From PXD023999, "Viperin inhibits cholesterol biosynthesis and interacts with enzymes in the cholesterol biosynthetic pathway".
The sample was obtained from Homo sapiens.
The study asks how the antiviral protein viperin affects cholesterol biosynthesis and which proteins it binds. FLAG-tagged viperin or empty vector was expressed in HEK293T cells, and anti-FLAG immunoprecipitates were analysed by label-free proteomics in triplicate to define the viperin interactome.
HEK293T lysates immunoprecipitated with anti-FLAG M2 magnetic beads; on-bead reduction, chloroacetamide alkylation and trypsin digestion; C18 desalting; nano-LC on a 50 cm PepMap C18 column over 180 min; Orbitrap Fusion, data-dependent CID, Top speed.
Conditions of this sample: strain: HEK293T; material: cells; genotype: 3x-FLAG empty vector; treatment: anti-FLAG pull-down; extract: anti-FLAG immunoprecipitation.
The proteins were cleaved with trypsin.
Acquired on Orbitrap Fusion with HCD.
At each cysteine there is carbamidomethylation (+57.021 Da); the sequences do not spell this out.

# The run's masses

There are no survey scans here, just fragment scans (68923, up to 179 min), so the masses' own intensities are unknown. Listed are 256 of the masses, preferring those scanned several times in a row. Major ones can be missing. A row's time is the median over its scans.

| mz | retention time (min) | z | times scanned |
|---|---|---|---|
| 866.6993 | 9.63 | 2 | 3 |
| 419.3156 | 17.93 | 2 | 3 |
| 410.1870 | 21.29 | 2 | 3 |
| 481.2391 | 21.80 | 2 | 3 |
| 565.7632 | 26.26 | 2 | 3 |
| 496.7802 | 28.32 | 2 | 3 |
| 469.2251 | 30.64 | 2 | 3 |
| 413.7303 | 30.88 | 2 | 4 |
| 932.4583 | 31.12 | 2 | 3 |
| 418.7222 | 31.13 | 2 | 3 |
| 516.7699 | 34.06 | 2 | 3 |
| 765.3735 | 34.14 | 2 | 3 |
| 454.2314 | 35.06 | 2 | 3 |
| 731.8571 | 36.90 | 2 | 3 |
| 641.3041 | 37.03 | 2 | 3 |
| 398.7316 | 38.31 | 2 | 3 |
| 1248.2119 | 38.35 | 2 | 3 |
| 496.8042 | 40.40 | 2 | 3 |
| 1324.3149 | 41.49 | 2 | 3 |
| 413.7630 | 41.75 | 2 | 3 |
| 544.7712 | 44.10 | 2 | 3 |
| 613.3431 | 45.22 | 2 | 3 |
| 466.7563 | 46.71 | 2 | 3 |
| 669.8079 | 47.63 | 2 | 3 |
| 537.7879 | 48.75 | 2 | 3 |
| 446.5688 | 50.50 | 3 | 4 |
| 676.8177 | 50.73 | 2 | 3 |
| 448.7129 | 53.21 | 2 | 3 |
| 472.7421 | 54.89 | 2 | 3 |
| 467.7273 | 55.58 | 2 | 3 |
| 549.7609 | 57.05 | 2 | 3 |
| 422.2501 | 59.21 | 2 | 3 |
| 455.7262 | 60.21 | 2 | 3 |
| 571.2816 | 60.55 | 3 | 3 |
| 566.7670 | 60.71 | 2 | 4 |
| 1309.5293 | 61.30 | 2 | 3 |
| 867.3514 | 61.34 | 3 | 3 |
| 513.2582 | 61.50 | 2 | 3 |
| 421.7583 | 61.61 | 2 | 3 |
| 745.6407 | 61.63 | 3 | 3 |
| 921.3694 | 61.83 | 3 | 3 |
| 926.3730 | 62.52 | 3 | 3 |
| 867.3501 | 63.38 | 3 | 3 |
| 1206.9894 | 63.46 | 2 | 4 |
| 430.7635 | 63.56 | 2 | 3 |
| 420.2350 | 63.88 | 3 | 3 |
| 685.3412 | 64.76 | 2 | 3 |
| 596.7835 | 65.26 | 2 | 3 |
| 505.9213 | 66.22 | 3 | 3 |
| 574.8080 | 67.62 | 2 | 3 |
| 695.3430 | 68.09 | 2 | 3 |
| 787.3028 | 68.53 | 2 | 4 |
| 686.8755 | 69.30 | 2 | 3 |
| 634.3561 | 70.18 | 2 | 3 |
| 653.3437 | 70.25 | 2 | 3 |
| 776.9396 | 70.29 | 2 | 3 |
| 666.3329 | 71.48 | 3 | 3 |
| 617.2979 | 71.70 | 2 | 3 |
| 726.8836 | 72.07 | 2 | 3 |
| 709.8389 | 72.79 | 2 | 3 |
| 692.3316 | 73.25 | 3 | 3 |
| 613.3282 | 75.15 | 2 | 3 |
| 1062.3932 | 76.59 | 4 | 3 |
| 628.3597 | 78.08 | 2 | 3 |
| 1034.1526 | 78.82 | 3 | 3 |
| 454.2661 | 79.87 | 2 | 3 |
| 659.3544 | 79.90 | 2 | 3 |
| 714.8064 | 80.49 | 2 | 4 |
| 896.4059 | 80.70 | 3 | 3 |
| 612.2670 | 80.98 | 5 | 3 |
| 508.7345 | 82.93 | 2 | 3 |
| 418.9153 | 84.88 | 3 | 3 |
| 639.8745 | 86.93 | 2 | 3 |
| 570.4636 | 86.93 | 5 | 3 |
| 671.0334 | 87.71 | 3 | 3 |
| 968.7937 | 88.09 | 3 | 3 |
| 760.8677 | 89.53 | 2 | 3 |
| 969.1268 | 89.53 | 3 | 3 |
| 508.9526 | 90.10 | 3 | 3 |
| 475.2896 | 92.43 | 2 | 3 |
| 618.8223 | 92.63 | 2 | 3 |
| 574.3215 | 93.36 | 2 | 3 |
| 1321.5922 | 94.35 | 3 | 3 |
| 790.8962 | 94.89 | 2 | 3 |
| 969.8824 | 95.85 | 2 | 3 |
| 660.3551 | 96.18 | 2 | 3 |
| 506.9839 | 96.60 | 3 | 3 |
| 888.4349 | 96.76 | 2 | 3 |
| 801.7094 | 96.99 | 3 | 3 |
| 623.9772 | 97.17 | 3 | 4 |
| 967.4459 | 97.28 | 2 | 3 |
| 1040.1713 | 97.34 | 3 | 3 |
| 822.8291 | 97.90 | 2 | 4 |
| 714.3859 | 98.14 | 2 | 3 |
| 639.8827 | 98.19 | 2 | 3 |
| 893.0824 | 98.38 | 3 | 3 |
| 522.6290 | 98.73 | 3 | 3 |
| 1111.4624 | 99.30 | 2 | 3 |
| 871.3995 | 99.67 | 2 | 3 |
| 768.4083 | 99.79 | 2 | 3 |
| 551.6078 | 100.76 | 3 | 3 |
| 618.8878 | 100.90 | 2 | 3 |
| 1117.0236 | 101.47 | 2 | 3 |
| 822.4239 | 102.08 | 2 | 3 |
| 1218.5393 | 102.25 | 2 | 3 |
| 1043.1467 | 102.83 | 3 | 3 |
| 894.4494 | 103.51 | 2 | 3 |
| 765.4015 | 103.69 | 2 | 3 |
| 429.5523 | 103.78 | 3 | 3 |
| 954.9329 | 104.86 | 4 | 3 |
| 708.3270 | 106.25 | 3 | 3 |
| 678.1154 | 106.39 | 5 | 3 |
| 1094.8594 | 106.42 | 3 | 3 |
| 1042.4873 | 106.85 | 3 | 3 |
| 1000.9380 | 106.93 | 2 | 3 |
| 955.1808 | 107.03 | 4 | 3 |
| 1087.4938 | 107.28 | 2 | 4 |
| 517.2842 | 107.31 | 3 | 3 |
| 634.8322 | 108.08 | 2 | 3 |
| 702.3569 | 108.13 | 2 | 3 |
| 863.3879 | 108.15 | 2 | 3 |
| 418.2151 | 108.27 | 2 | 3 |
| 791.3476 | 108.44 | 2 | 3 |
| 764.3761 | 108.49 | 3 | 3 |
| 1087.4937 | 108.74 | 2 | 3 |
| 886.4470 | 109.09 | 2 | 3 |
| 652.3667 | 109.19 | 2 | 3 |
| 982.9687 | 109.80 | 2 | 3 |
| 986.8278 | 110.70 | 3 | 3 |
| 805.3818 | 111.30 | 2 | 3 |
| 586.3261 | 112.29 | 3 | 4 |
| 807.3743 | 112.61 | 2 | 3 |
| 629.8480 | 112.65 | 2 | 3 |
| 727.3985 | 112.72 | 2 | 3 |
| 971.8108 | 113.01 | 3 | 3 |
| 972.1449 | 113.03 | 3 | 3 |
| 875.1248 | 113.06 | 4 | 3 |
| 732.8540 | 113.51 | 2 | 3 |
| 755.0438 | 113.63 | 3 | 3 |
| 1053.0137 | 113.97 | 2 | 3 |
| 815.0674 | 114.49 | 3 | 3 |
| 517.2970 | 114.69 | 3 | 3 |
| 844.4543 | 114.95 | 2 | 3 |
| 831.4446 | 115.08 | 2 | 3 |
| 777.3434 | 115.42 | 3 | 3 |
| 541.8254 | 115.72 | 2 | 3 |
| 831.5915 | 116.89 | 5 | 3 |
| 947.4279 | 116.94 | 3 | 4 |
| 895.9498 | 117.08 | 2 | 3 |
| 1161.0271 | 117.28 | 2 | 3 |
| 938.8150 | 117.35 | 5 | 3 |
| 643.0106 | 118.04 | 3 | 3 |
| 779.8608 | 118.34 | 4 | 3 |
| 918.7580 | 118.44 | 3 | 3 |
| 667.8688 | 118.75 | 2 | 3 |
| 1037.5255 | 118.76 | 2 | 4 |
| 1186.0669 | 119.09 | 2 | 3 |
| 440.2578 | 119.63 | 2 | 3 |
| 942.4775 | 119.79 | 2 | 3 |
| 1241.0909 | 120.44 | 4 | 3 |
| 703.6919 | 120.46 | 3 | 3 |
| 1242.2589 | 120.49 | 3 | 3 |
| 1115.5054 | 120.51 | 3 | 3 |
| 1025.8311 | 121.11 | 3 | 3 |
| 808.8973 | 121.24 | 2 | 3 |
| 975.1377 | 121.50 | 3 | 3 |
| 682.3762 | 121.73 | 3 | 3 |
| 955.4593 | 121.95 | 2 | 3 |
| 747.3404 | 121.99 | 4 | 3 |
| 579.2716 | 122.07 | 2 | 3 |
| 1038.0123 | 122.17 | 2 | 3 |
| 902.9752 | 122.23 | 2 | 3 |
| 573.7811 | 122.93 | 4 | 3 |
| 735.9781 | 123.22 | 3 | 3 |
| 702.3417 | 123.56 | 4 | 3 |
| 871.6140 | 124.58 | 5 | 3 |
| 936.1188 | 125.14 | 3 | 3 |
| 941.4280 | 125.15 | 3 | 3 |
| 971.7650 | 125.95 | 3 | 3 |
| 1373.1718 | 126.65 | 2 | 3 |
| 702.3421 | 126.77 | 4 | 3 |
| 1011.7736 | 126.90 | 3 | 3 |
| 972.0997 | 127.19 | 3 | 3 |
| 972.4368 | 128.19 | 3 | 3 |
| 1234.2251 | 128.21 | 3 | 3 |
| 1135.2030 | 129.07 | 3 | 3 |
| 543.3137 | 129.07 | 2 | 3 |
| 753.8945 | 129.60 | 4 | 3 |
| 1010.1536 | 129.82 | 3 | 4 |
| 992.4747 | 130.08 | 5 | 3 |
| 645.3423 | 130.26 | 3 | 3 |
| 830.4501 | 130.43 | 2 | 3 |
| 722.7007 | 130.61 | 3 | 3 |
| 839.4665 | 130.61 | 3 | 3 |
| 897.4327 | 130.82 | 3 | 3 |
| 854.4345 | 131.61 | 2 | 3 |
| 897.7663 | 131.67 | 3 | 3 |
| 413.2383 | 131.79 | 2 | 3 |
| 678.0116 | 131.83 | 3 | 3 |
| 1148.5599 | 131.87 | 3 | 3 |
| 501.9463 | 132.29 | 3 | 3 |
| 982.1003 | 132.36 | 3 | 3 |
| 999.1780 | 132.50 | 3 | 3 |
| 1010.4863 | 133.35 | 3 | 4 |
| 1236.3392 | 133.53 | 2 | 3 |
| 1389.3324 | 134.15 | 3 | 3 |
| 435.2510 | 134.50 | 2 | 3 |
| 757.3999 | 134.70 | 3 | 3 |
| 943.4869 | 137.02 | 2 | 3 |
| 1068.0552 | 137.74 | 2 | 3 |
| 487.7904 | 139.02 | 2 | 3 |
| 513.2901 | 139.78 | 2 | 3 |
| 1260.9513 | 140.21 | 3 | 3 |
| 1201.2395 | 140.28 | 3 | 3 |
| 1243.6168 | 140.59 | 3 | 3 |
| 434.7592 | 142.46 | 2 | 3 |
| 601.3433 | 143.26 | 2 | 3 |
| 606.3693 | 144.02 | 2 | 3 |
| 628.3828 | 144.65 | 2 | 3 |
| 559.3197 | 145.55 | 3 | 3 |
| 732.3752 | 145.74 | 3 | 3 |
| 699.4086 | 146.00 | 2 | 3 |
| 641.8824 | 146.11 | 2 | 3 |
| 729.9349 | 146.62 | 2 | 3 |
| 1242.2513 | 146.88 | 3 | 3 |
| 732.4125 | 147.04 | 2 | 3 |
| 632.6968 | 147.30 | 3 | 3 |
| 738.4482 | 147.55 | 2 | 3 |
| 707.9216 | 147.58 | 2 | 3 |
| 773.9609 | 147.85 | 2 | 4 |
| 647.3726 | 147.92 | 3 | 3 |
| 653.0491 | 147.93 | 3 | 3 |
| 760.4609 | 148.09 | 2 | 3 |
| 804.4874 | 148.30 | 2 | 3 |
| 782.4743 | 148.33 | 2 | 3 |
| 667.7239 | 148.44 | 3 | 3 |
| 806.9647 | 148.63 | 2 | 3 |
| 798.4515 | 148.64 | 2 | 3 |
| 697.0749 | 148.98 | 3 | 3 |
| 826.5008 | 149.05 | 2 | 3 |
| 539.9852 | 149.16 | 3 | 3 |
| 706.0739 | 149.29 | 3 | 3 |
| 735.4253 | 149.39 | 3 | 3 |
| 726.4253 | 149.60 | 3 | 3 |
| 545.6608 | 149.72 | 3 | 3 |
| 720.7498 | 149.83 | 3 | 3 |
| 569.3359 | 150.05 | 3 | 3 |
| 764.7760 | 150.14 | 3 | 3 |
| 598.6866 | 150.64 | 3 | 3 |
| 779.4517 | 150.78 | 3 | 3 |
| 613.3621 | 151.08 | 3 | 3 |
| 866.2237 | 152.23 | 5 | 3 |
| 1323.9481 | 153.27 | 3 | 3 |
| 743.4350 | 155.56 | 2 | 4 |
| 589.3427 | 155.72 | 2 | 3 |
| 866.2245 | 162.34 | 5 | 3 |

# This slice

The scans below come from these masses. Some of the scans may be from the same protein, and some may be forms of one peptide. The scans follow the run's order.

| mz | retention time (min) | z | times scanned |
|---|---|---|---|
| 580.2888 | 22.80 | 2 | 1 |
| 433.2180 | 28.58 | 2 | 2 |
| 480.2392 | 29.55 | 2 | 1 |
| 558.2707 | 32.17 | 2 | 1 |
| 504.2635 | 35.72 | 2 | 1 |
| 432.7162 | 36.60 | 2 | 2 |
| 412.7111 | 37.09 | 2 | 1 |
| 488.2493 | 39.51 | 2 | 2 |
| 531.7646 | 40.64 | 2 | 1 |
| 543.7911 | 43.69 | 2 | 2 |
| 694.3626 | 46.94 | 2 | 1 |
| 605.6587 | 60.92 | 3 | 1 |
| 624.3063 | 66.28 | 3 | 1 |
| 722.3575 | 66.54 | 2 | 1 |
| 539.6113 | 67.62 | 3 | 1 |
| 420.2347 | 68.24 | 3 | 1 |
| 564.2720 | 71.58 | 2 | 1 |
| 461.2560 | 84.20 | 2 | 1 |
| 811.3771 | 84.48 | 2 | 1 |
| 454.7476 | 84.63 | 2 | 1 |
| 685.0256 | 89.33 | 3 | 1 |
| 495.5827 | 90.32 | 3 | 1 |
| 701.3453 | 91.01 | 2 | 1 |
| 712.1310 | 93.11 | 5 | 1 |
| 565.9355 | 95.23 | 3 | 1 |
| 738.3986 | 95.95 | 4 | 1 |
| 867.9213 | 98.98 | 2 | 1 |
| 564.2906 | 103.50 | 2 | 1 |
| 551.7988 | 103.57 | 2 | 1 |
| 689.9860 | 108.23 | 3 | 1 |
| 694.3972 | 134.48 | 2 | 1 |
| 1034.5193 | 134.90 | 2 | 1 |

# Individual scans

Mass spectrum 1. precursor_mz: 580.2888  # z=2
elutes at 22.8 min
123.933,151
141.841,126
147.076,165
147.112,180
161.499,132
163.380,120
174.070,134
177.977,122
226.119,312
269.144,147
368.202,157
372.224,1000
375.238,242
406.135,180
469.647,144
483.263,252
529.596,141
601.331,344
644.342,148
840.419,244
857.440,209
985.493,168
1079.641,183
First choice: SSQQQTQPQK, near certain
Source protein: Cell division cycle and apoptosis regulator protein 1 (CCAR1, Q8IX12)
Ions assigned:
147.112 → y1 +K
372.224 → y3 +PQ
601.331 → y5 +TQ
857.440 → y7 +QQ
985.493 → y8 +Q
483.263 → y4-NH3
840.419 → y7-NH3
147.076 → a2
226.119 → internal-QP

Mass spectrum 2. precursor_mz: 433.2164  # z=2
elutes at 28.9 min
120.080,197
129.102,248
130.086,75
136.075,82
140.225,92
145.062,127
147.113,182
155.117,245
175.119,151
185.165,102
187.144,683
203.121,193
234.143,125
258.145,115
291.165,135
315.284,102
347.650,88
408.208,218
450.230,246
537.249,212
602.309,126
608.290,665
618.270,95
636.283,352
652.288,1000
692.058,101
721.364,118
First choice: SGLAESSSK, near certain
Source protein: Zinc finger protein 638 (ZNF638, Q14966)
Ions assigned:
147.113 → y1 +K
234.143 → y2 +S
408.208 → y4 +SS
537.249 → y5 +E
608.290 → y6 +A
721.364 → y7 +L
145.062 → b2 +SG
258.145 → b3 +L
129.102 → y1-H2O
130.086 → y1-NH3

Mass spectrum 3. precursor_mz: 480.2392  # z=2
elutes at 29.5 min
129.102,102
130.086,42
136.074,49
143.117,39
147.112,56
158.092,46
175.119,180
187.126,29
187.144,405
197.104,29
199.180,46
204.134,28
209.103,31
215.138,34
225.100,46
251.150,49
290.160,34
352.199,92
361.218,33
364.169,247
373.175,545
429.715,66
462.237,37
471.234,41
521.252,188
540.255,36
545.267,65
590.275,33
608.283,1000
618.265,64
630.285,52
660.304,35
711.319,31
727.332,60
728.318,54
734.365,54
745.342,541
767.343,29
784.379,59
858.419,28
First choice: TLHSCSVR, near certain
Source protein: Coatomer subunit beta (COPB1, P53618)
Ions assigned:
175.119 → y1 +R
361.218 → y3 +SV
521.252 → y4 +C
608.283 → y5 +S
745.342 → y6 +H
373.175 → y6²⁺
858.419 → y7 +L
429.715 → y7²⁺
215.138 → b2 +TL
352.199 → b3 +H
158.092 → y1-NH3
590.275 → y5-H2O
727.332 → y6-H2O
728.318 → y6-NH3
364.169 → y6-H2O²⁺
767.343 → b7-H2O
187.144 → a2
471.234 → parent-H2O²⁺
197.104 → internal-HS-CO
225.100 → internal-HS
251.150 → internal-LH

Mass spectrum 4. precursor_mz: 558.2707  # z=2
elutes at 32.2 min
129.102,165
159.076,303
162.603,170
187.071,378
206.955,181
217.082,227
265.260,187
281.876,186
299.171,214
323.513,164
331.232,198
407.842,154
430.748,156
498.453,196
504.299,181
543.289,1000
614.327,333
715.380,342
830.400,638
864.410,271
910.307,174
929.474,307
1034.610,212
First choice: GEVDTAPQGNK, near certain
Source protein: DNA-binding protein RFX5 (RFX5, P48382)
Ions assigned:
543.289 → y5
614.327 → y6 +A
715.380 → y7 +T
830.400 → y8 +D
929.474 → y9 +V
187.071 → b2 +GE
129.102 → y1-H2O
159.076 → a2
217.082 → internal-DT

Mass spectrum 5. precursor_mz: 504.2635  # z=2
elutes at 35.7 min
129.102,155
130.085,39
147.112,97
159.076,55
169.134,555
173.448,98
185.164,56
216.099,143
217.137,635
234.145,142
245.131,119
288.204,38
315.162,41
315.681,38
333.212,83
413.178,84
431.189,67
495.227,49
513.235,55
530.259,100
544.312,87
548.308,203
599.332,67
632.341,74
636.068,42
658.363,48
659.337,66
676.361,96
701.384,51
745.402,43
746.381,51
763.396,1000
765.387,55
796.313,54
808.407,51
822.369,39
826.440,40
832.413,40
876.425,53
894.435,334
First choice: IMSQSQVSK, near certain
Source protein: Double-strand break repair protein MRE11 (MRE11, P49959)
Ions assigned:
147.112 → y1 +K
234.145 → y2 +S
333.212 → y3 +V
548.308 → y5 +SQ
676.361 → y6 +Q
763.396 → y7 +S
894.435 → y8 +M
245.131 → b2 +IM
129.102 → y1-H2O
130.085 → y1-NH3
659.337 → y6-NH3
876.425 → y8-H2O
217.137 → a2
216.099 → internal-SQ
431.189 → internal-SQSQ

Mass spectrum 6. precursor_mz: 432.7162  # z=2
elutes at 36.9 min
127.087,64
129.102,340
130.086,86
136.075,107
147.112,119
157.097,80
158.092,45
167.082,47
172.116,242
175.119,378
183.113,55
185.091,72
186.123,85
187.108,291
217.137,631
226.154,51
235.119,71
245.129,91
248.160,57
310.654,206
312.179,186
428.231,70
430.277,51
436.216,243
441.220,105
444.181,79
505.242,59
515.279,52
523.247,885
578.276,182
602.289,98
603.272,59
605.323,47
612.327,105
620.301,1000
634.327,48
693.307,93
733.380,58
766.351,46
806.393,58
First choice: MLPSSSSR, near certain
Source protein: Uncharacterized protein NKAPD1 (NKAPD1, Q6ZUT1)
Ions assigned:
175.119 → y1 +R
436.216 → y4 +SSS
523.247 → y5 +S
620.301 → y6 +P
310.654 → y6²⁺
733.380 → y7 +L
245.129 → b2 +ML
158.092 → y1-NH3
505.242 → y5-H2O
602.289 → y6-H2O
217.137 → a2
157.097 → internal-PS-CO
167.082 → internal-PS-H2O
185.091 → internal-PS

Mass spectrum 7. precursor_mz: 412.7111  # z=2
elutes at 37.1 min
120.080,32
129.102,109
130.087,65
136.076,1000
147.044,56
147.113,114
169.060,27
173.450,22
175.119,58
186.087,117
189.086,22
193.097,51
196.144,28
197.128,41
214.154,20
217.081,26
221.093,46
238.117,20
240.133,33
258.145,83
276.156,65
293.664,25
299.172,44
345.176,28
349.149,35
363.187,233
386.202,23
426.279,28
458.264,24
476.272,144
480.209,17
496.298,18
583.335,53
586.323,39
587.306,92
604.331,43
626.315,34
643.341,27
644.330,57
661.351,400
First choice: YGQLSEK, near certain
Source protein: Programmed cell death protein 5 (PDCD5, O14737)
Ions assigned:
147.113 → y1 +K
276.156 → y2 +E
363.187 → y3 +S
476.272 → y4 +L
604.331 → y5 +Q
661.351 → y6 +G
221.093 → b2 +YG
349.149 → b3 +Q
129.102 → y1-H2O
130.087 → y1-NH3
258.145 → y2-H2O
345.176 → y3-H2O
458.264 → y4-H2O
586.323 → y5-H2O
587.306 → y5-NH3
293.664 → y5-H2O²⁺
643.341 → y6-H2O
644.330 → y6-NH3
193.097 → a2
186.087 → internal-GQ
189.086 → internal-SE-CO
217.081 → internal-SE
299.172 → internal-GQL
386.202 → internal-GQLS
136.076 → Imm-Y

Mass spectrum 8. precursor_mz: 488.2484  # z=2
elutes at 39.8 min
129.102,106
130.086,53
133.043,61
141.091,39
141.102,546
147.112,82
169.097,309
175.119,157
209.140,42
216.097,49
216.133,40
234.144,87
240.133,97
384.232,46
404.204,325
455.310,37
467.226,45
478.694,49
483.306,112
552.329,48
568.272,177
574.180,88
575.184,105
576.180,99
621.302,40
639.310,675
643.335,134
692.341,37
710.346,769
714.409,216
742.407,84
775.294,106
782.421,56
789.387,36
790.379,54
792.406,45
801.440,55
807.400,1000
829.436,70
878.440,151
First choice: PAPAATYER, near certain
Source protein: Ribonuclease P protein subunit p14 (RPP14, O95059)
Ions assigned:
175.119 → y1 +R
467.226 → y3 +YE
568.272 → y4 +T
639.310 → y5 +A
710.346 → y6 +A
807.400 → y7 +P
404.204 → y7²⁺
878.440 → y8 +A
169.097 → b2 +PA
621.302 → y5-H2O
692.341 → y6-H2O
789.387 → y7-H2O
790.379 → y7-NH3
141.102 → a2
240.133 → internal-APA

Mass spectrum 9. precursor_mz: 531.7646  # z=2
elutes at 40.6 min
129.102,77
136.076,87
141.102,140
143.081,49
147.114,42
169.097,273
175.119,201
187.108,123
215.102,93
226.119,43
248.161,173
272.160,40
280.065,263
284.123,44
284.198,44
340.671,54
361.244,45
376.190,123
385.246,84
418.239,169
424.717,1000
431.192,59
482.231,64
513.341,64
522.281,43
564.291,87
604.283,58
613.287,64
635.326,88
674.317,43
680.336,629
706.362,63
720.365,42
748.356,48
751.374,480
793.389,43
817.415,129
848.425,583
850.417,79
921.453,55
First choice: VDPAFDKDR, near certain
Source protein: Mitochondrial import inner membrane translocase subunit TIM44 (TIMM44, O43615)
Ions assigned:
175.119 → y1 +R
418.239 → y3 +KD
680.336 → y5 +FD
340.671 → y5²⁺
751.374 → y6 +A
376.190 → y6²⁺
848.425 → y7 +P
424.717 → y7²⁺
482.231 → y8²⁺ +D
215.102 → b2 +VD
187.108 → a2
141.102 → internal-PA-CO
169.097 → internal-PA
284.123 → internal-DPA
431.192 → internal-DPAF
674.317 → internal-PAFDKD

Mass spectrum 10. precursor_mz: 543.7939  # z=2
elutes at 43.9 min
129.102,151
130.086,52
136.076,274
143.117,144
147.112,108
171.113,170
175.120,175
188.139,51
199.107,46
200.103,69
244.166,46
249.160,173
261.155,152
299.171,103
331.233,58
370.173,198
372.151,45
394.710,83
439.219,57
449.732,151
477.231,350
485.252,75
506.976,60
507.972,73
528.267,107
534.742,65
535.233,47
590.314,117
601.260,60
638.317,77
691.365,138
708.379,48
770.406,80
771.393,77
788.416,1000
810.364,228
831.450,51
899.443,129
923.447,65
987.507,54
First choice: VAQPTITDNK, near certain
Source protein: Filamin-A (FLNA, P21333)
Ions assigned:
147.112 → y1 +K
261.155 → y2 +N
477.231 → y4 +TD
590.314 → y5 +I
691.365 → y6 +T
788.416 → y7 +P
394.710 → y7²⁺
987.507 → y9 +AQ
171.113 → b2 +VA
299.171 → b3 +Q
129.102 → y1-H2O
130.086 → y1-NH3
770.406 → y7-H2O
771.393 → y7-NH3
899.443 → y8-NH3
449.732 → y8-H2O²⁺
485.252 → y9-H2O²⁺
923.447 → b9-NH3
143.117 → a2
199.107 → internal-PT
200.103 → internal-AQ
528.267 → internal-PTITD

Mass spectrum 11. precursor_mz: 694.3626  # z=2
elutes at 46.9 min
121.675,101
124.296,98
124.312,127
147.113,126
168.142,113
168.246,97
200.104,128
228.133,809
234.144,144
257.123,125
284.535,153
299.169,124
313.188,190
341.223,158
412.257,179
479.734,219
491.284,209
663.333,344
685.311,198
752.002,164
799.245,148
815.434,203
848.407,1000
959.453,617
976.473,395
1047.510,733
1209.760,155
First choice: GAVLAQGQGDGTVSK, near certain
Source protein: DNA-binding protein RFX5 (RFX5, P48382)
Ions assigned:
147.113 → y1 +K
234.144 → y2 +S
491.284 → y5 +GTV
663.333 → y7 +GD
848.407 → y9 +GQ
976.473 → y10 +Q
1047.510 → y11 +A
228.133 → b3 +GAV
341.223 → b4 +L
412.257 → b5 +A
959.453 → y10-NH3
479.734 → y10-H2O²⁺
200.104 → internal-AQ
313.188 → internal-LAQ

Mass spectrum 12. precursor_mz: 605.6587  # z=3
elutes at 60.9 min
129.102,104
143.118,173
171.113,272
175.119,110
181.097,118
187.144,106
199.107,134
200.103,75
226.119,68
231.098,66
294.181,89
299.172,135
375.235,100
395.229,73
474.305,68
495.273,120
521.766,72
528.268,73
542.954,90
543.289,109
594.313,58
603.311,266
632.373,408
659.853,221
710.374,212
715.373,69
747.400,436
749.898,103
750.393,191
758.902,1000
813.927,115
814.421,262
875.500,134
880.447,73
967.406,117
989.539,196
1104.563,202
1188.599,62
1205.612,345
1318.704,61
Against scan 10, this peptide measures about 728.38 Da heavier. Shared peaks include that scan's b2 and b3. Moved by the same mass, divided by the ion's charge: that scan's y1 to 875.500 (y8 here), y2 to 989.539 (y9 here), y4 to 1205.612 (y11 here), y5 to 1318.704 (y12 here), y7²⁺ to 758.902 (y14²⁺ here).
First choice: VAQPTITDNKDGTVTVR, near certain
Source protein: Filamin-A (FLNA, P21333)
Ions assigned:
175.119 → y1 +R
375.235 → y3 +TV
474.305 → y4 +V
632.373 → y6 +GT
747.400 → y7 +D
875.500 → y8 +K
989.539 → y9 +N
495.273 → y9²⁺
1104.563 → y10 +D
1205.612 → y11 +T
603.311 → y11²⁺
1318.704 → y12 +I
659.853 → y12²⁺
710.374 → y13²⁺ +T
758.902 → y14²⁺ +P
171.113 → b2 +VA
299.172 → b3 +Q
749.898 → y14-H2O²⁺
750.393 → y14-NH3²⁺
813.927 → y15-H2O²⁺
814.421 → y15-NH3²⁺
143.118 → a2
181.097 → internal-PT-H2O
199.107 → internal-PT
200.103 → internal-AQ
226.119 → internal-QP
528.268 → internal-PTITD

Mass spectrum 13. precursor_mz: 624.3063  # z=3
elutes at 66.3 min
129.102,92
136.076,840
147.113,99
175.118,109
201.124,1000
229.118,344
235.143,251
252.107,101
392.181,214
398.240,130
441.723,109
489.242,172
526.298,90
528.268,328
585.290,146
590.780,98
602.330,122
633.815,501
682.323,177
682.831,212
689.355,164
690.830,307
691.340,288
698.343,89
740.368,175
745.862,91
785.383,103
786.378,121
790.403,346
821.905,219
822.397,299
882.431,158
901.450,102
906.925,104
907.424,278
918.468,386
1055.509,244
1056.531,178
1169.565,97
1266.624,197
First choice: DLYVNPNHQTSLGQER, near certain
Source protein: Brefeldin A-inhibited guanine nucleotide-exchange protein 2 (ARFGEF2, Q9Y6D5)
Ions assigned:
175.118 → y1 +R
489.242 → y4 +GQE
602.330 → y5 +L
689.355 → y6 +S
790.403 → y7 +T
918.468 → y8 +Q
1055.509 → y9 +H
528.268 → y9²⁺
1169.565 → y10 +N
585.290 → y10²⁺
1266.624 → y11 +P
633.815 → y11²⁺
690.830 → y12²⁺ +N
740.368 → y13²⁺ +V
821.905 → y14²⁺ +Y
229.118 → b2 +DL
392.181 → b3 +Y
901.450 → y8-NH3
682.323 → y12-NH3²⁺
682.831 → b12-H2O²⁺
201.124 → a2
252.107 → internal-NH
136.076 → Imm-Y

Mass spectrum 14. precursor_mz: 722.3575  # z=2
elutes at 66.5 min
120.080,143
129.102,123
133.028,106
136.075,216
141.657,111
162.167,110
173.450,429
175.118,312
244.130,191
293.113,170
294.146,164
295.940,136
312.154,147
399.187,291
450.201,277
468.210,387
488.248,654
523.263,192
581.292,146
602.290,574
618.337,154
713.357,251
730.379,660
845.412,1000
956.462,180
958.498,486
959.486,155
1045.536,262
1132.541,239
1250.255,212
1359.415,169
First choice: (-17.03)-QSLSSIDKNPSER, near certain
Source protein: Brefeldin A-inhibited guanine nucleotide-exchange protein 2 (ARFGEF2, Q9Y6D5)
Ions assigned:
175.118 → y1 +R
488.248 → y4 +PSE
602.290 → y5 +N
730.379 → y6 +K
845.412 → y7 +D
958.498 → y8 +I
1045.536 → y9 +S
523.263 → y9²⁺
1132.541 → y10 +S
312.154 → b3 +(-17.03)-QSL
399.187 → b4 +S
956.462 → b9
294.146 → b3-H2O
468.210 → b5-H2O
581.292 → b6-H2O
713.357 → parent-H2O²⁺
244.130 → internal-DK

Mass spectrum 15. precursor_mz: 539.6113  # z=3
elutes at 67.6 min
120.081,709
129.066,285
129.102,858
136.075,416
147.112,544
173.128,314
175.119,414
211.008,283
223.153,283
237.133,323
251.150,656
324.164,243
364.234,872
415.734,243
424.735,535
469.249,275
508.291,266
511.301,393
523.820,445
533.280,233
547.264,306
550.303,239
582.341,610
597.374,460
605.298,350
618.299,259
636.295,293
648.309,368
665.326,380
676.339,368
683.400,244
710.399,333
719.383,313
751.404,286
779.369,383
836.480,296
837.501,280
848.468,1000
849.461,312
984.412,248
First choice: IHIFAQQNDQFQK, near certain
Source protein: Elongator complex protein 2 (ELP2, Q6IA86)
Ions assigned:
147.112 → y1 +K
550.303 → y4 +QFQ
665.326 → y5 +D
779.369 → y6 +N
251.150 → b2 +IH
364.234 → b3 +I
511.301 → b4 +F
582.341 → b5 +A
710.399 → b6 +Q
129.102 → y1-H2O
324.164 → y5-H2O²⁺
618.299 → y10-H2O²⁺
223.153 → a2
120.081 → Imm-F

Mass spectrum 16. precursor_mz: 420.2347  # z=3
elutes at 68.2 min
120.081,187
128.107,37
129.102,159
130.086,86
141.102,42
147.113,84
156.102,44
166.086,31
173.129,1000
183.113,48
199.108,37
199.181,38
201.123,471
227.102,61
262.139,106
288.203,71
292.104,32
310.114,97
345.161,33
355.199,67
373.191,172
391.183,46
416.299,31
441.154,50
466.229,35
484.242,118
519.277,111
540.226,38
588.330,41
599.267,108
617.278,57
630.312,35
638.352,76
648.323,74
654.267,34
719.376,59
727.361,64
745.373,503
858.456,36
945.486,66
First choice: SLLSLPEKEDK, near certain
Source protein: Cell division cycle and apoptosis regulator protein 1 (CCAR1, Q8IX12)
Ions assigned:
147.113 → y1 +K
262.139 → y2 +D
391.183 → y3 +E
519.277 → y4 +K
648.323 → y5 +E
745.373 → y6 +P
373.191 → y6²⁺
858.456 → y7 +L
945.486 → y8 +S
201.123 → b2 +SL
129.102 → y1-H2O
130.086 → y1-NH3
630.312 → y5-H2O
727.361 → y6-H2O
183.113 → b2-H2O
173.129 → a2
199.108 → internal-PE-CO
227.102 → internal-PE
355.199 → internal-PEK
484.242 → internal-PEKE
599.267 → internal-PEKED

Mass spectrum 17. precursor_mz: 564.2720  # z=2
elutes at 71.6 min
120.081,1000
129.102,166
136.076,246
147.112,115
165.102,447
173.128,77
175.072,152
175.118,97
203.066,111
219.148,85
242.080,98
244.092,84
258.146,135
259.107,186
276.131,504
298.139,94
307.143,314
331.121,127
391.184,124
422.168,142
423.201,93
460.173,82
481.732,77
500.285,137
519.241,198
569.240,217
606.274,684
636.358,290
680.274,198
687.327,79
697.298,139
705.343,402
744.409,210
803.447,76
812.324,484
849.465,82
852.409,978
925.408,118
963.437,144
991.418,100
First choice: FQFVSGADEK, near certain
Source protein: Elongator complex protein 2 (ELP2, Q6IA86)
Ions assigned:
147.112 → y1 +K
391.184 → y3 +DE
519.241 → y5 +GA
606.274 → y6 +S
705.343 → y7 +V
852.409 → y8 +F
276.131 → b2 +FQ
423.201 → b3 +F
129.102 → y1-H2O
258.146 → y2-H2O
687.327 → y7-H2O
481.732 → y9-H2O²⁺
259.107 → b2-NH3
963.437 → b9-H2O
244.092 → internal-GAD
120.081 → Imm-F

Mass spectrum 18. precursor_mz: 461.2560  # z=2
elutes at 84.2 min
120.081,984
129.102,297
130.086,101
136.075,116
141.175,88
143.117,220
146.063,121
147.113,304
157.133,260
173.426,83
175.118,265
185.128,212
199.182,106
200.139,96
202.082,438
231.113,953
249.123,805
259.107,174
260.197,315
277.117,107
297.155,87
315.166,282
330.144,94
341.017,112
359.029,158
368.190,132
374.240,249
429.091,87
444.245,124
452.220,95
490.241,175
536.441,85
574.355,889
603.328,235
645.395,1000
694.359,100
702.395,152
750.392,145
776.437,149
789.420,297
First choice: EFALSNLK, near certain
Source protein: Probable ATP-dependent RNA helicase DDX23 (DDX23, Q9BUQ8)
Ions assigned:
147.113 → y1 +K
260.197 → y2 +L
374.240 → y3 +N
574.355 → y5 +LS
645.395 → y6 +A
277.117 → b2 +EF
129.102 → y1-H2O
130.086 → y1-NH3
444.245 → y4-NH3
259.107 → b2-H2O
330.144 → b3-H2O
249.123 → a2
157.133 → internal-AL-CO
185.128 → internal-AL
202.082 → internal-SN
297.155 → internal-LSN-H2O
315.166 → internal-LSN
120.081 → Imm-F

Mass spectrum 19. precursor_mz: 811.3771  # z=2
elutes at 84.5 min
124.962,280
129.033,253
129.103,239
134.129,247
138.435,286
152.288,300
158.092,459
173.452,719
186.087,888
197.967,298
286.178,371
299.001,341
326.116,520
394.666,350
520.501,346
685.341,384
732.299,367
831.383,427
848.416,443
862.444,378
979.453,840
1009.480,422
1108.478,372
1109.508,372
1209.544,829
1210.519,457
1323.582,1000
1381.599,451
First choice: NAINTEMYHEIMR, near certain
Source protein: Enoyl-CoA delta isomerase 2 (ECI2, O75521)
Ions assigned:
685.341 → y5
848.416 → y6 +Y
979.453 → y7 +M
1108.478 → y8 +E
1209.544 → y9 +T
1323.582 → y10 +N
186.087 → b2 +NA
831.383 → y6-NH3
158.092 → a2

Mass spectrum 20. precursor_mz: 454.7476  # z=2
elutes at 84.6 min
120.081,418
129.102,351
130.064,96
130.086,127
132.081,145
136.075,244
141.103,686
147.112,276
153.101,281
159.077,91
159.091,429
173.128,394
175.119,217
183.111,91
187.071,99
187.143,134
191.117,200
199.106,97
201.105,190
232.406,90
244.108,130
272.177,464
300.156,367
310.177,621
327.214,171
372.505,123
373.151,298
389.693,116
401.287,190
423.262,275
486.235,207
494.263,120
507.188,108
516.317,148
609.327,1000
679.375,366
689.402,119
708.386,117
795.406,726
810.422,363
First choice: IWGELYK, near certain
Source protein: Nucleolar GTP-binding protein 2 (GNL2, Q13823)
Ions assigned:
147.112 → y1 +K
310.177 → y2 +Y
423.262 → y3 +L
609.327 → y5 +GE
795.406 → y6 +W
486.235 → b4
129.102 → y1-H2O
130.086 → y1-NH3
389.693 → y6-NH3²⁺
272.177 → a2
159.077 → internal-GE-CO
187.071 → internal-GE
244.108 → internal-WG
300.156 → internal-GEL
373.151 → internal-WGE
136.075 → Imm-Y
159.091 → Imm-W

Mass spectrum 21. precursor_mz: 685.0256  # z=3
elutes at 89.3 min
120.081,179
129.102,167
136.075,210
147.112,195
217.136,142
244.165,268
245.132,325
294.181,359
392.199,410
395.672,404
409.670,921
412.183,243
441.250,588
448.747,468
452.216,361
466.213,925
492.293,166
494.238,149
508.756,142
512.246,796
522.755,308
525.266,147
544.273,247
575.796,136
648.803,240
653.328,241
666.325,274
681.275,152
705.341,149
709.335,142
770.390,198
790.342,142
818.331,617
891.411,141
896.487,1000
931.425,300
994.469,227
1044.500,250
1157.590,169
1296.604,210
First choice: GN(-17.03)GHFQGHLLLPGEQIQPK, long shot; alternatively GNGHFQ(-17.03)GHLLLPGEQIQPK, long shot
Source protein: MAX gene-associated protein (MGA, Q8IWI9), if the peptide is right
Ions assigned, assuming the first:
147.112 → y1 +K
244.165 → y2 +P
896.487 → y8
448.747 → y8²⁺
681.275 → b7
818.331 → b8 +H
409.670 → b8²⁺
931.425 → b9 +L
466.213 → b9²⁺
1044.500 → b10 +L
522.755 → b10²⁺
1157.590 → b11 +L
129.102 → y1-H2O
790.342 → a8
412.183 → internal-PGEQ
525.266 → internal-PGEQI
653.328 → internal-PGEQIQ
120.081 → Imm-F

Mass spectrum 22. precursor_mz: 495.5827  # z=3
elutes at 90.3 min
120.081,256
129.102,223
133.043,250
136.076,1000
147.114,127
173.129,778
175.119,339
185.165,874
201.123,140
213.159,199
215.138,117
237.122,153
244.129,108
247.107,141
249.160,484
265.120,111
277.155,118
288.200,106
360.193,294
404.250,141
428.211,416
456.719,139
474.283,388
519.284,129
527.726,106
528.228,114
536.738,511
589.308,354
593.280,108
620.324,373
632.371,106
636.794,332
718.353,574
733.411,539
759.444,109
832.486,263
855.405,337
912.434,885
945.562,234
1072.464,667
First choice: VLSLCGHEDWIR, near certain
Source protein: Elongator complex protein 2 (ELP2, Q6IA86)
Ions assigned:
175.119 → y1 +R
288.200 → y2 +I
474.283 → y3 +W
589.308 → y4 +D
718.353 → y5 +E
855.405 → y6 +H
428.211 → y6²⁺
912.434 → y7 +G
456.719 → y7²⁺
1072.464 → y8 +C
536.738 → y8²⁺
593.280 → y9²⁺ +L
636.794 → y10²⁺ +S
213.159 → b2 +VL
527.726 → y8-H2O²⁺
528.228 → y8-NH3²⁺
185.165 → a2
173.129 → internal-LS-CO
201.123 → internal-LS
133.043 → Imm-C(cam)
Likely co-fragmented peptide: YLYTLVITDKEK, 3+, precursor 495.94. Ions: y1 147.114, b2 277.155, y3 404.250, y5 620.324, y6 733.411, y8 945.562

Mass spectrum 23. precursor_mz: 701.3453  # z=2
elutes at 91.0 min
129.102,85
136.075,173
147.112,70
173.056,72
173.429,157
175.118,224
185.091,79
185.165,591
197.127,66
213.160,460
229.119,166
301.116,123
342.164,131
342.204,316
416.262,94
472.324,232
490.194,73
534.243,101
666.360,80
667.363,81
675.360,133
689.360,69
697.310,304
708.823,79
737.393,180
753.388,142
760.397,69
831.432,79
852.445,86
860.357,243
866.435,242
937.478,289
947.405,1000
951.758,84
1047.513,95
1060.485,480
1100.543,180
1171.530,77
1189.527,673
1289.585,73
First choice: IVEISYYNMNR, near certain
Source protein: Brefeldin A-inhibited guanine nucleotide-exchange protein 2 (ARFGEF2, Q9Y6D5)
Ions assigned:
175.118 → y1 +R
534.243 → y4 +NMN
697.310 → y5 +Y
947.405 → y7 +SY
1060.485 → y8 +I
1189.527 → y9 +E
213.160 → b2 +IV
342.204 → b3 +E
1171.530 → y9-H2O
185.165 → a2
229.119 → internal-VE
136.075 → Imm-Y

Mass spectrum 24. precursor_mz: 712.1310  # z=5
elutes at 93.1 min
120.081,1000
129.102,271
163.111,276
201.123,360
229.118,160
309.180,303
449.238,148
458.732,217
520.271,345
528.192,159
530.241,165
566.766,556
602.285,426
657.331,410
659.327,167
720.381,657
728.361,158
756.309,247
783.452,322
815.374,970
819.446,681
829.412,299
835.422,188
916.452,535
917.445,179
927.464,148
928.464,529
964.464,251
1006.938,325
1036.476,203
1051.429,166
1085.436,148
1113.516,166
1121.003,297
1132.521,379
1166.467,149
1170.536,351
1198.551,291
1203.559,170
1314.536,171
First choice: KLAEEEDLFDSAHPEEGDLDLASESTAHAQSSK, very likely
Source protein: Scaffold attachment factor B2 (SAFB2, Q14151) (or a close relative)
Ions assigned:
449.238 → y4
520.271 → y5 +A
657.331 → y6 +H
728.361 → y7 +A
829.412 → y8 +T
916.452 → y9 +S
458.732 → y9²⁺
1132.521 → y11 +SE
566.766 → y11²⁺
1203.559 → y12 +A
602.285 → y12²⁺
1036.476 → y20²⁺
815.374 → b7
928.464 → b8 +L
1006.938 → b18²⁺
1121.003 → b20²⁺ +LD
129.102 → y1-H2O
201.123 → internal-DL-CO
229.118 → internal-DL
528.192 → internal-PEEGD
120.081 → Imm-F

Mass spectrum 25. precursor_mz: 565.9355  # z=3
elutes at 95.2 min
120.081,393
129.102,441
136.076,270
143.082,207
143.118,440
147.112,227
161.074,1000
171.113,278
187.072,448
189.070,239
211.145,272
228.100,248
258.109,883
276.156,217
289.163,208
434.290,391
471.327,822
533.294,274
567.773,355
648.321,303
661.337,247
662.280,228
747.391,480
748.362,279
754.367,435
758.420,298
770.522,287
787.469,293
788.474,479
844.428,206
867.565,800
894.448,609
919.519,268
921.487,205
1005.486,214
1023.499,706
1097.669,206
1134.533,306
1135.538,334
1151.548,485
First choice: GMGEAVQEFVDKEEK, near certain
Source protein: Double-strand break repair protein MRE11 (MRE11, P49959)
Ions assigned:
147.112 → y1 +K
276.156 → y2 +E
533.294 → y4 +KE
648.321 → y5 +D
747.391 → y6 +V
894.448 → y7 +F
1023.499 → y8 +E
1151.548 → y9 +Q
661.337 → y11²⁺ +AV
754.367 → y13²⁺ +GE
189.070 → b2 +GM
129.102 → y1-H2O
1005.486 → y8-H2O
1134.533 → y9-NH3
567.773 → y9-NH3²⁺
161.074 → a2
143.118 → internal-AV-CO
171.113 → internal-AV
187.072 → internal-GE
258.109 → internal-QE
120.081 → Imm-F
1135.538 → y9-NH3 13C

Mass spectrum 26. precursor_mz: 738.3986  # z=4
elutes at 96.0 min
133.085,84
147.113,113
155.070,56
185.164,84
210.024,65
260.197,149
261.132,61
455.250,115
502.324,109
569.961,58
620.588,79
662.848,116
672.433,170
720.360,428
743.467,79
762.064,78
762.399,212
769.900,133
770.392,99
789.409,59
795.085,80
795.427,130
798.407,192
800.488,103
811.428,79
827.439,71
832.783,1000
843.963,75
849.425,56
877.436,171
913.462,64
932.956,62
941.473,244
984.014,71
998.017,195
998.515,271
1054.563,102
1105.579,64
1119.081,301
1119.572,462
First choice: no confident match

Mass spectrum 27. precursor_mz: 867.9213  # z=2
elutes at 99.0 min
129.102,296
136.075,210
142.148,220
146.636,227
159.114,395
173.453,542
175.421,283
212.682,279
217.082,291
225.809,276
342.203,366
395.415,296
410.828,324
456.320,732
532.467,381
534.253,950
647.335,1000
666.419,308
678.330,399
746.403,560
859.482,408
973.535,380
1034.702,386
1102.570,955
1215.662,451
First choice: SGTNCLENLVISNGEK, very likely
Source protein: Brefeldin A-inhibited guanine nucleotide-exchange protein 2 (ARFGEF2, Q9Y6D5)
Ions assigned:
534.253 → y5
647.335 → y6 +I
746.403 → y7 +V
859.482 → y8 +L
973.535 → y9 +N
1102.570 → y10 +E
1215.662 → y11 +L
129.102 → y1-H2O

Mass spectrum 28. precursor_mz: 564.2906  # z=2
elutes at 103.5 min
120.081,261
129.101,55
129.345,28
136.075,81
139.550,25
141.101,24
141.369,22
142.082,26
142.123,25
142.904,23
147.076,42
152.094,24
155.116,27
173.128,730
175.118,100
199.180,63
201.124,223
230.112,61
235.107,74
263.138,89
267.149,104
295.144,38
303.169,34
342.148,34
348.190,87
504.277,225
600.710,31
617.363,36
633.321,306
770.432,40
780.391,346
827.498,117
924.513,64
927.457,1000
First choice: TVFFESLER, near certain
Source protein: Ubiquitin-like modifier-activating enzyme 6 (UBA6, A0AVT1)
Ions assigned:
175.118 → y1 +R
504.277 → y4 +SLE
633.321 → y5 +E
780.391 → y6 +F
927.457 → y7 +F
201.124 → b2 +TV
348.190 → b3 +F
173.128 → a2
267.149 → internal-FF-CO
295.144 → internal-FF
120.081 → Imm-F

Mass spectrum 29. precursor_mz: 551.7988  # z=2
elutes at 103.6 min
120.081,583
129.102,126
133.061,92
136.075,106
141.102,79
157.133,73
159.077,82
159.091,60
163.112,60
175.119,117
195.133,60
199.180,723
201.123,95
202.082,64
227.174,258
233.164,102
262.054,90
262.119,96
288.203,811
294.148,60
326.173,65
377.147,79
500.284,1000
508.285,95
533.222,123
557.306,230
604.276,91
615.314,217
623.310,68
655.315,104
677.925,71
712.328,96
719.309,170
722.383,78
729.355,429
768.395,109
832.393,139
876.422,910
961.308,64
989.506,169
First choice: LLFNDPDLR, near certain
Source protein: Ribonuclease 3 (DROSHA, Q9NRR4)
Ions assigned:
175.119 → y1 +R
288.203 → y2 +L
500.284 → y4 +PD
615.314 → y5 +D
729.355 → y6 +N
876.422 → y7 +F
989.506 → y8 +L
227.174 → b2 +LL
712.328 → y6-NH3
199.180 → a2
262.119 → internal-FN
326.173 → internal-PDL
377.147 → internal-FND
120.081 → Imm-F

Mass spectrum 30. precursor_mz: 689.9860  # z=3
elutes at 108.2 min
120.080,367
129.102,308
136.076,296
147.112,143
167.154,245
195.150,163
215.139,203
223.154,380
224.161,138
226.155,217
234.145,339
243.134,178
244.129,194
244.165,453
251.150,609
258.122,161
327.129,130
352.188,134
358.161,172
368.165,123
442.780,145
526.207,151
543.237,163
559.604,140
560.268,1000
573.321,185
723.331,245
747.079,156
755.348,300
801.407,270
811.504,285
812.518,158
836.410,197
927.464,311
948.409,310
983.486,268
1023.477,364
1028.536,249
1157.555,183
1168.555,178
First choice: HLN(+0.98)EIDLFHCIDPNDSK, very likely
Source protein: Prostaglandin E synthase 3 (PTGES3, Q15185)
Ions assigned:
147.112 → y1 +K
234.145 → y2 +S
560.268 → y5 +PND
948.409 → y8 +CID
543.237 → y9²⁺ +H
251.150 → b2 +HL
723.331 → b6
836.410 → b7 +L
983.486 → b8 +F
129.102 → y1-H2O
223.154 → a2
327.129 → internal-DPN
358.161 → internal-LN(+0.98)E
526.207 → internal-HCID
120.080 → Imm-F

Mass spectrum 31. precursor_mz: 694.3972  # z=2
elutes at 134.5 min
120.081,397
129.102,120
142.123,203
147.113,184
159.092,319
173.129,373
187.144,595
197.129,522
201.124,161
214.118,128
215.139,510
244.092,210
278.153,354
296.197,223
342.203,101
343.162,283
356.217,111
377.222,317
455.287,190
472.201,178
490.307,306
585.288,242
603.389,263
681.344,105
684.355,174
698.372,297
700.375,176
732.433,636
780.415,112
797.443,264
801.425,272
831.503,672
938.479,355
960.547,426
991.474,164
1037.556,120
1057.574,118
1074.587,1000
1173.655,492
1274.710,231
First choice: ITVNEVELLVMK, near certain
Source protein: 26S proteasome non-ATPase regulatory subunit 13 (PSMD13, Q9UNM6)
Ions assigned:
147.113 → y1 +K
278.153 → y2 +M
377.222 → y3 +V
490.307 → y4 +L
603.389 → y5 +L
732.433 → y6 +E
831.503 → y7 +V
960.547 → y8 +E
1074.587 → y9 +N
1173.655 → y10 +V
1274.710 → y11 +T
215.139 → b2 +IT
129.102 → y1-H2O
197.129 → b2-H2O
296.197 → b3-H2O
187.144 → a2
173.129 → internal-TV-CO
201.124 → internal-TV
214.118 → internal-VN
244.092 → internal-NE
342.203 → internal-VEL
343.162 → internal-VNE
356.217 → internal-ELL
455.287 → internal-VELL
472.201 → internal-NEVE

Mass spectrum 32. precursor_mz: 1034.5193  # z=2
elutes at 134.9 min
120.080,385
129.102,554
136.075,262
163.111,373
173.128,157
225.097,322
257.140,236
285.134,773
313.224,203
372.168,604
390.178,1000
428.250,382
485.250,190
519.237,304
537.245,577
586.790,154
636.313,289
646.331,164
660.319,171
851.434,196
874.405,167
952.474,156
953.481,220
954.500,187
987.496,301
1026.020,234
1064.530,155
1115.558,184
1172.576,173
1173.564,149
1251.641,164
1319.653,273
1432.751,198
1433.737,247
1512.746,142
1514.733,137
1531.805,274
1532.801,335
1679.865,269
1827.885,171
First choice: KLADQCTGLQGFLVFHSF, near certain
Source protein: Tubulin alpha-1B chain (TUBA1B, P68363) (or a close relative)
Ions assigned:
390.178 → y3 +HSF
537.245 → y4 +F
636.313 → y5 +V
953.481 → y8 +GFL
1251.641 → y11 +GLQ
1512.746 → y13 +CT
313.224 → b3 +KLA
428.250 → b4 +D
874.405 → b8
987.496 → b9 +L
1115.558 → b10 +Q
1172.576 → b11 +G
586.790 → b11²⁺
1319.653 → b12 +F
660.319 → b12²⁺
1432.751 → b13 +L
1531.805 → b14 +V
372.168 → y3-H2O
519.237 → y4-H2O
1064.530 → y9-NH3
485.250 → b9-H2O²⁺
1026.020 → parent-NH3²⁺
225.097 → internal-HS
257.140 → internal-FH-CO
285.134 → internal-FH
120.080 → Imm-F
1532.801 → b14 13C

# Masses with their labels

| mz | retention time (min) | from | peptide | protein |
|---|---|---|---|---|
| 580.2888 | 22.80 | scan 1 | SSQQQTQPQK | CCAR1 |
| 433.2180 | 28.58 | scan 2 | SGLAESSSK | ZNF638 |
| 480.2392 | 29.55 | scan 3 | TLHSCSVR | COPB1 |
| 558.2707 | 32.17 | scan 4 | GEVDTAPQGNK | RFX5 |
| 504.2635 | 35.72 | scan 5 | IMSQSQVSK | MRE11 |
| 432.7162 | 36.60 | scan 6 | MLPSSSSR | NKAPD1 |
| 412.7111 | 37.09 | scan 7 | YGQLSEK | PDCD5 |
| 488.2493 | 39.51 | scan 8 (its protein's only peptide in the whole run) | PAPAATYER | RPP14 (rests on one peptide) |
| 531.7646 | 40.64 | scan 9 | VDPAFDKDR | TIMM44 |
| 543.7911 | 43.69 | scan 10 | VAQPTITDNK | FLNA |
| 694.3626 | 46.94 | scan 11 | GAVLAQGQGDGTVSK | RFX5 |
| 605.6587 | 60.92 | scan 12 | VAQPTITDNKDGTVTVR | FLNA |
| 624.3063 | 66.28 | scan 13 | DLYVNPNHQTSLGQER | ARFGEF2 |
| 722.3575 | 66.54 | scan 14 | (-17.03)-QSLSSIDKNPSER | ARFGEF2 |
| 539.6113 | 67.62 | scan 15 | IHIFAQQNDQFQK | ELP2 |
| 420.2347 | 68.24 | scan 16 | SLLSLPEKEDK | CCAR1 |
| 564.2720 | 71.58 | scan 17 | FQFVSGADEK | ELP2 |
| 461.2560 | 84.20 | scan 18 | EFALSNLK | DDX23 |
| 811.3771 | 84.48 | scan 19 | NAINTEMYHEIMR | ECI2 |
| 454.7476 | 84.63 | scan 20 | IWGELYK | GNL2 |
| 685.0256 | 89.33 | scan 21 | GN(-17.03)GHFQGHLLLPGEQIQPK (only a guess) | MGA, if the peptide is right |
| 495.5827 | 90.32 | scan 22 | VLSLCGHEDWIR | ELP2 |
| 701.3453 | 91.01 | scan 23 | IVEISYYNMNR | ARFGEF2 |
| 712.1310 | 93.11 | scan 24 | KLAEEEDLFDSAHPEEGDLDLASESTAHAQSSK | SAFB2 (or a close relative) |
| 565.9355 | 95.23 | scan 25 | GMGEAVQEFVDKEEK | MRE11 |
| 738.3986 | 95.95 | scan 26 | unknown | - |
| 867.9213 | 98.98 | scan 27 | SGTNCLENLVISNGEK | ARFGEF2 |
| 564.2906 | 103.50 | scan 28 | TVFFESLER | UBA6 |
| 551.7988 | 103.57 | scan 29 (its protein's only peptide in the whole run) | LLFNDPDLR | DROSHA (rests on one peptide) |
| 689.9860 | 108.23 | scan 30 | HLN(+0.98)EIDLFHCIDPNDSK | PTGES3 |
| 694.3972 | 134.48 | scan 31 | ITVNEVELLVMK | PSMD13 |
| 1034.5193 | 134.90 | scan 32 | KLADQCTGLQGFLVFHSF | TUBA1B (or a close relative) |

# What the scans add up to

- Scans 1 and 16: 2 peptides of Cell division cycle and apoptosis regulator protein 1 (CCAR1, Q8IX12). These scans cover residues 137-146 and 789-799 of its 1150 residues.
- Scans 4 and 11: 2 peptides of DNA-binding protein RFX5 (RFX5, P48382). These scans cover residues 527-541 and 583-593 of its 616 residues.
- Scans 5 and 25: 2 peptides of Double-strand break repair protein MRE11 (MRE11, P49959). These scans cover residues 453-467 and 674-682 of its 708 residues.
- Scans 10 and 12: 2 peptides of Filamin-A (FLNA, P21333). These scans cover residues 1815-1831 of its 2647 residues.
- Scans 13, 14, 23 and 27: 4 peptides of Brefeldin A-inhibited guanine nucleotide-exchange protein 2 (ARFGEF2, Q9Y6D5). These scans cover residues 580-595, 1116-1126, 1446-1461 and 1510-1522 of its 1785 residues.
- Scans 15, 17 and 22: 3 peptides of Elongator complex protein 2 (ELP2, Q6IA86). These scans cover residues 187-211 and 450-459 of its 826 residues.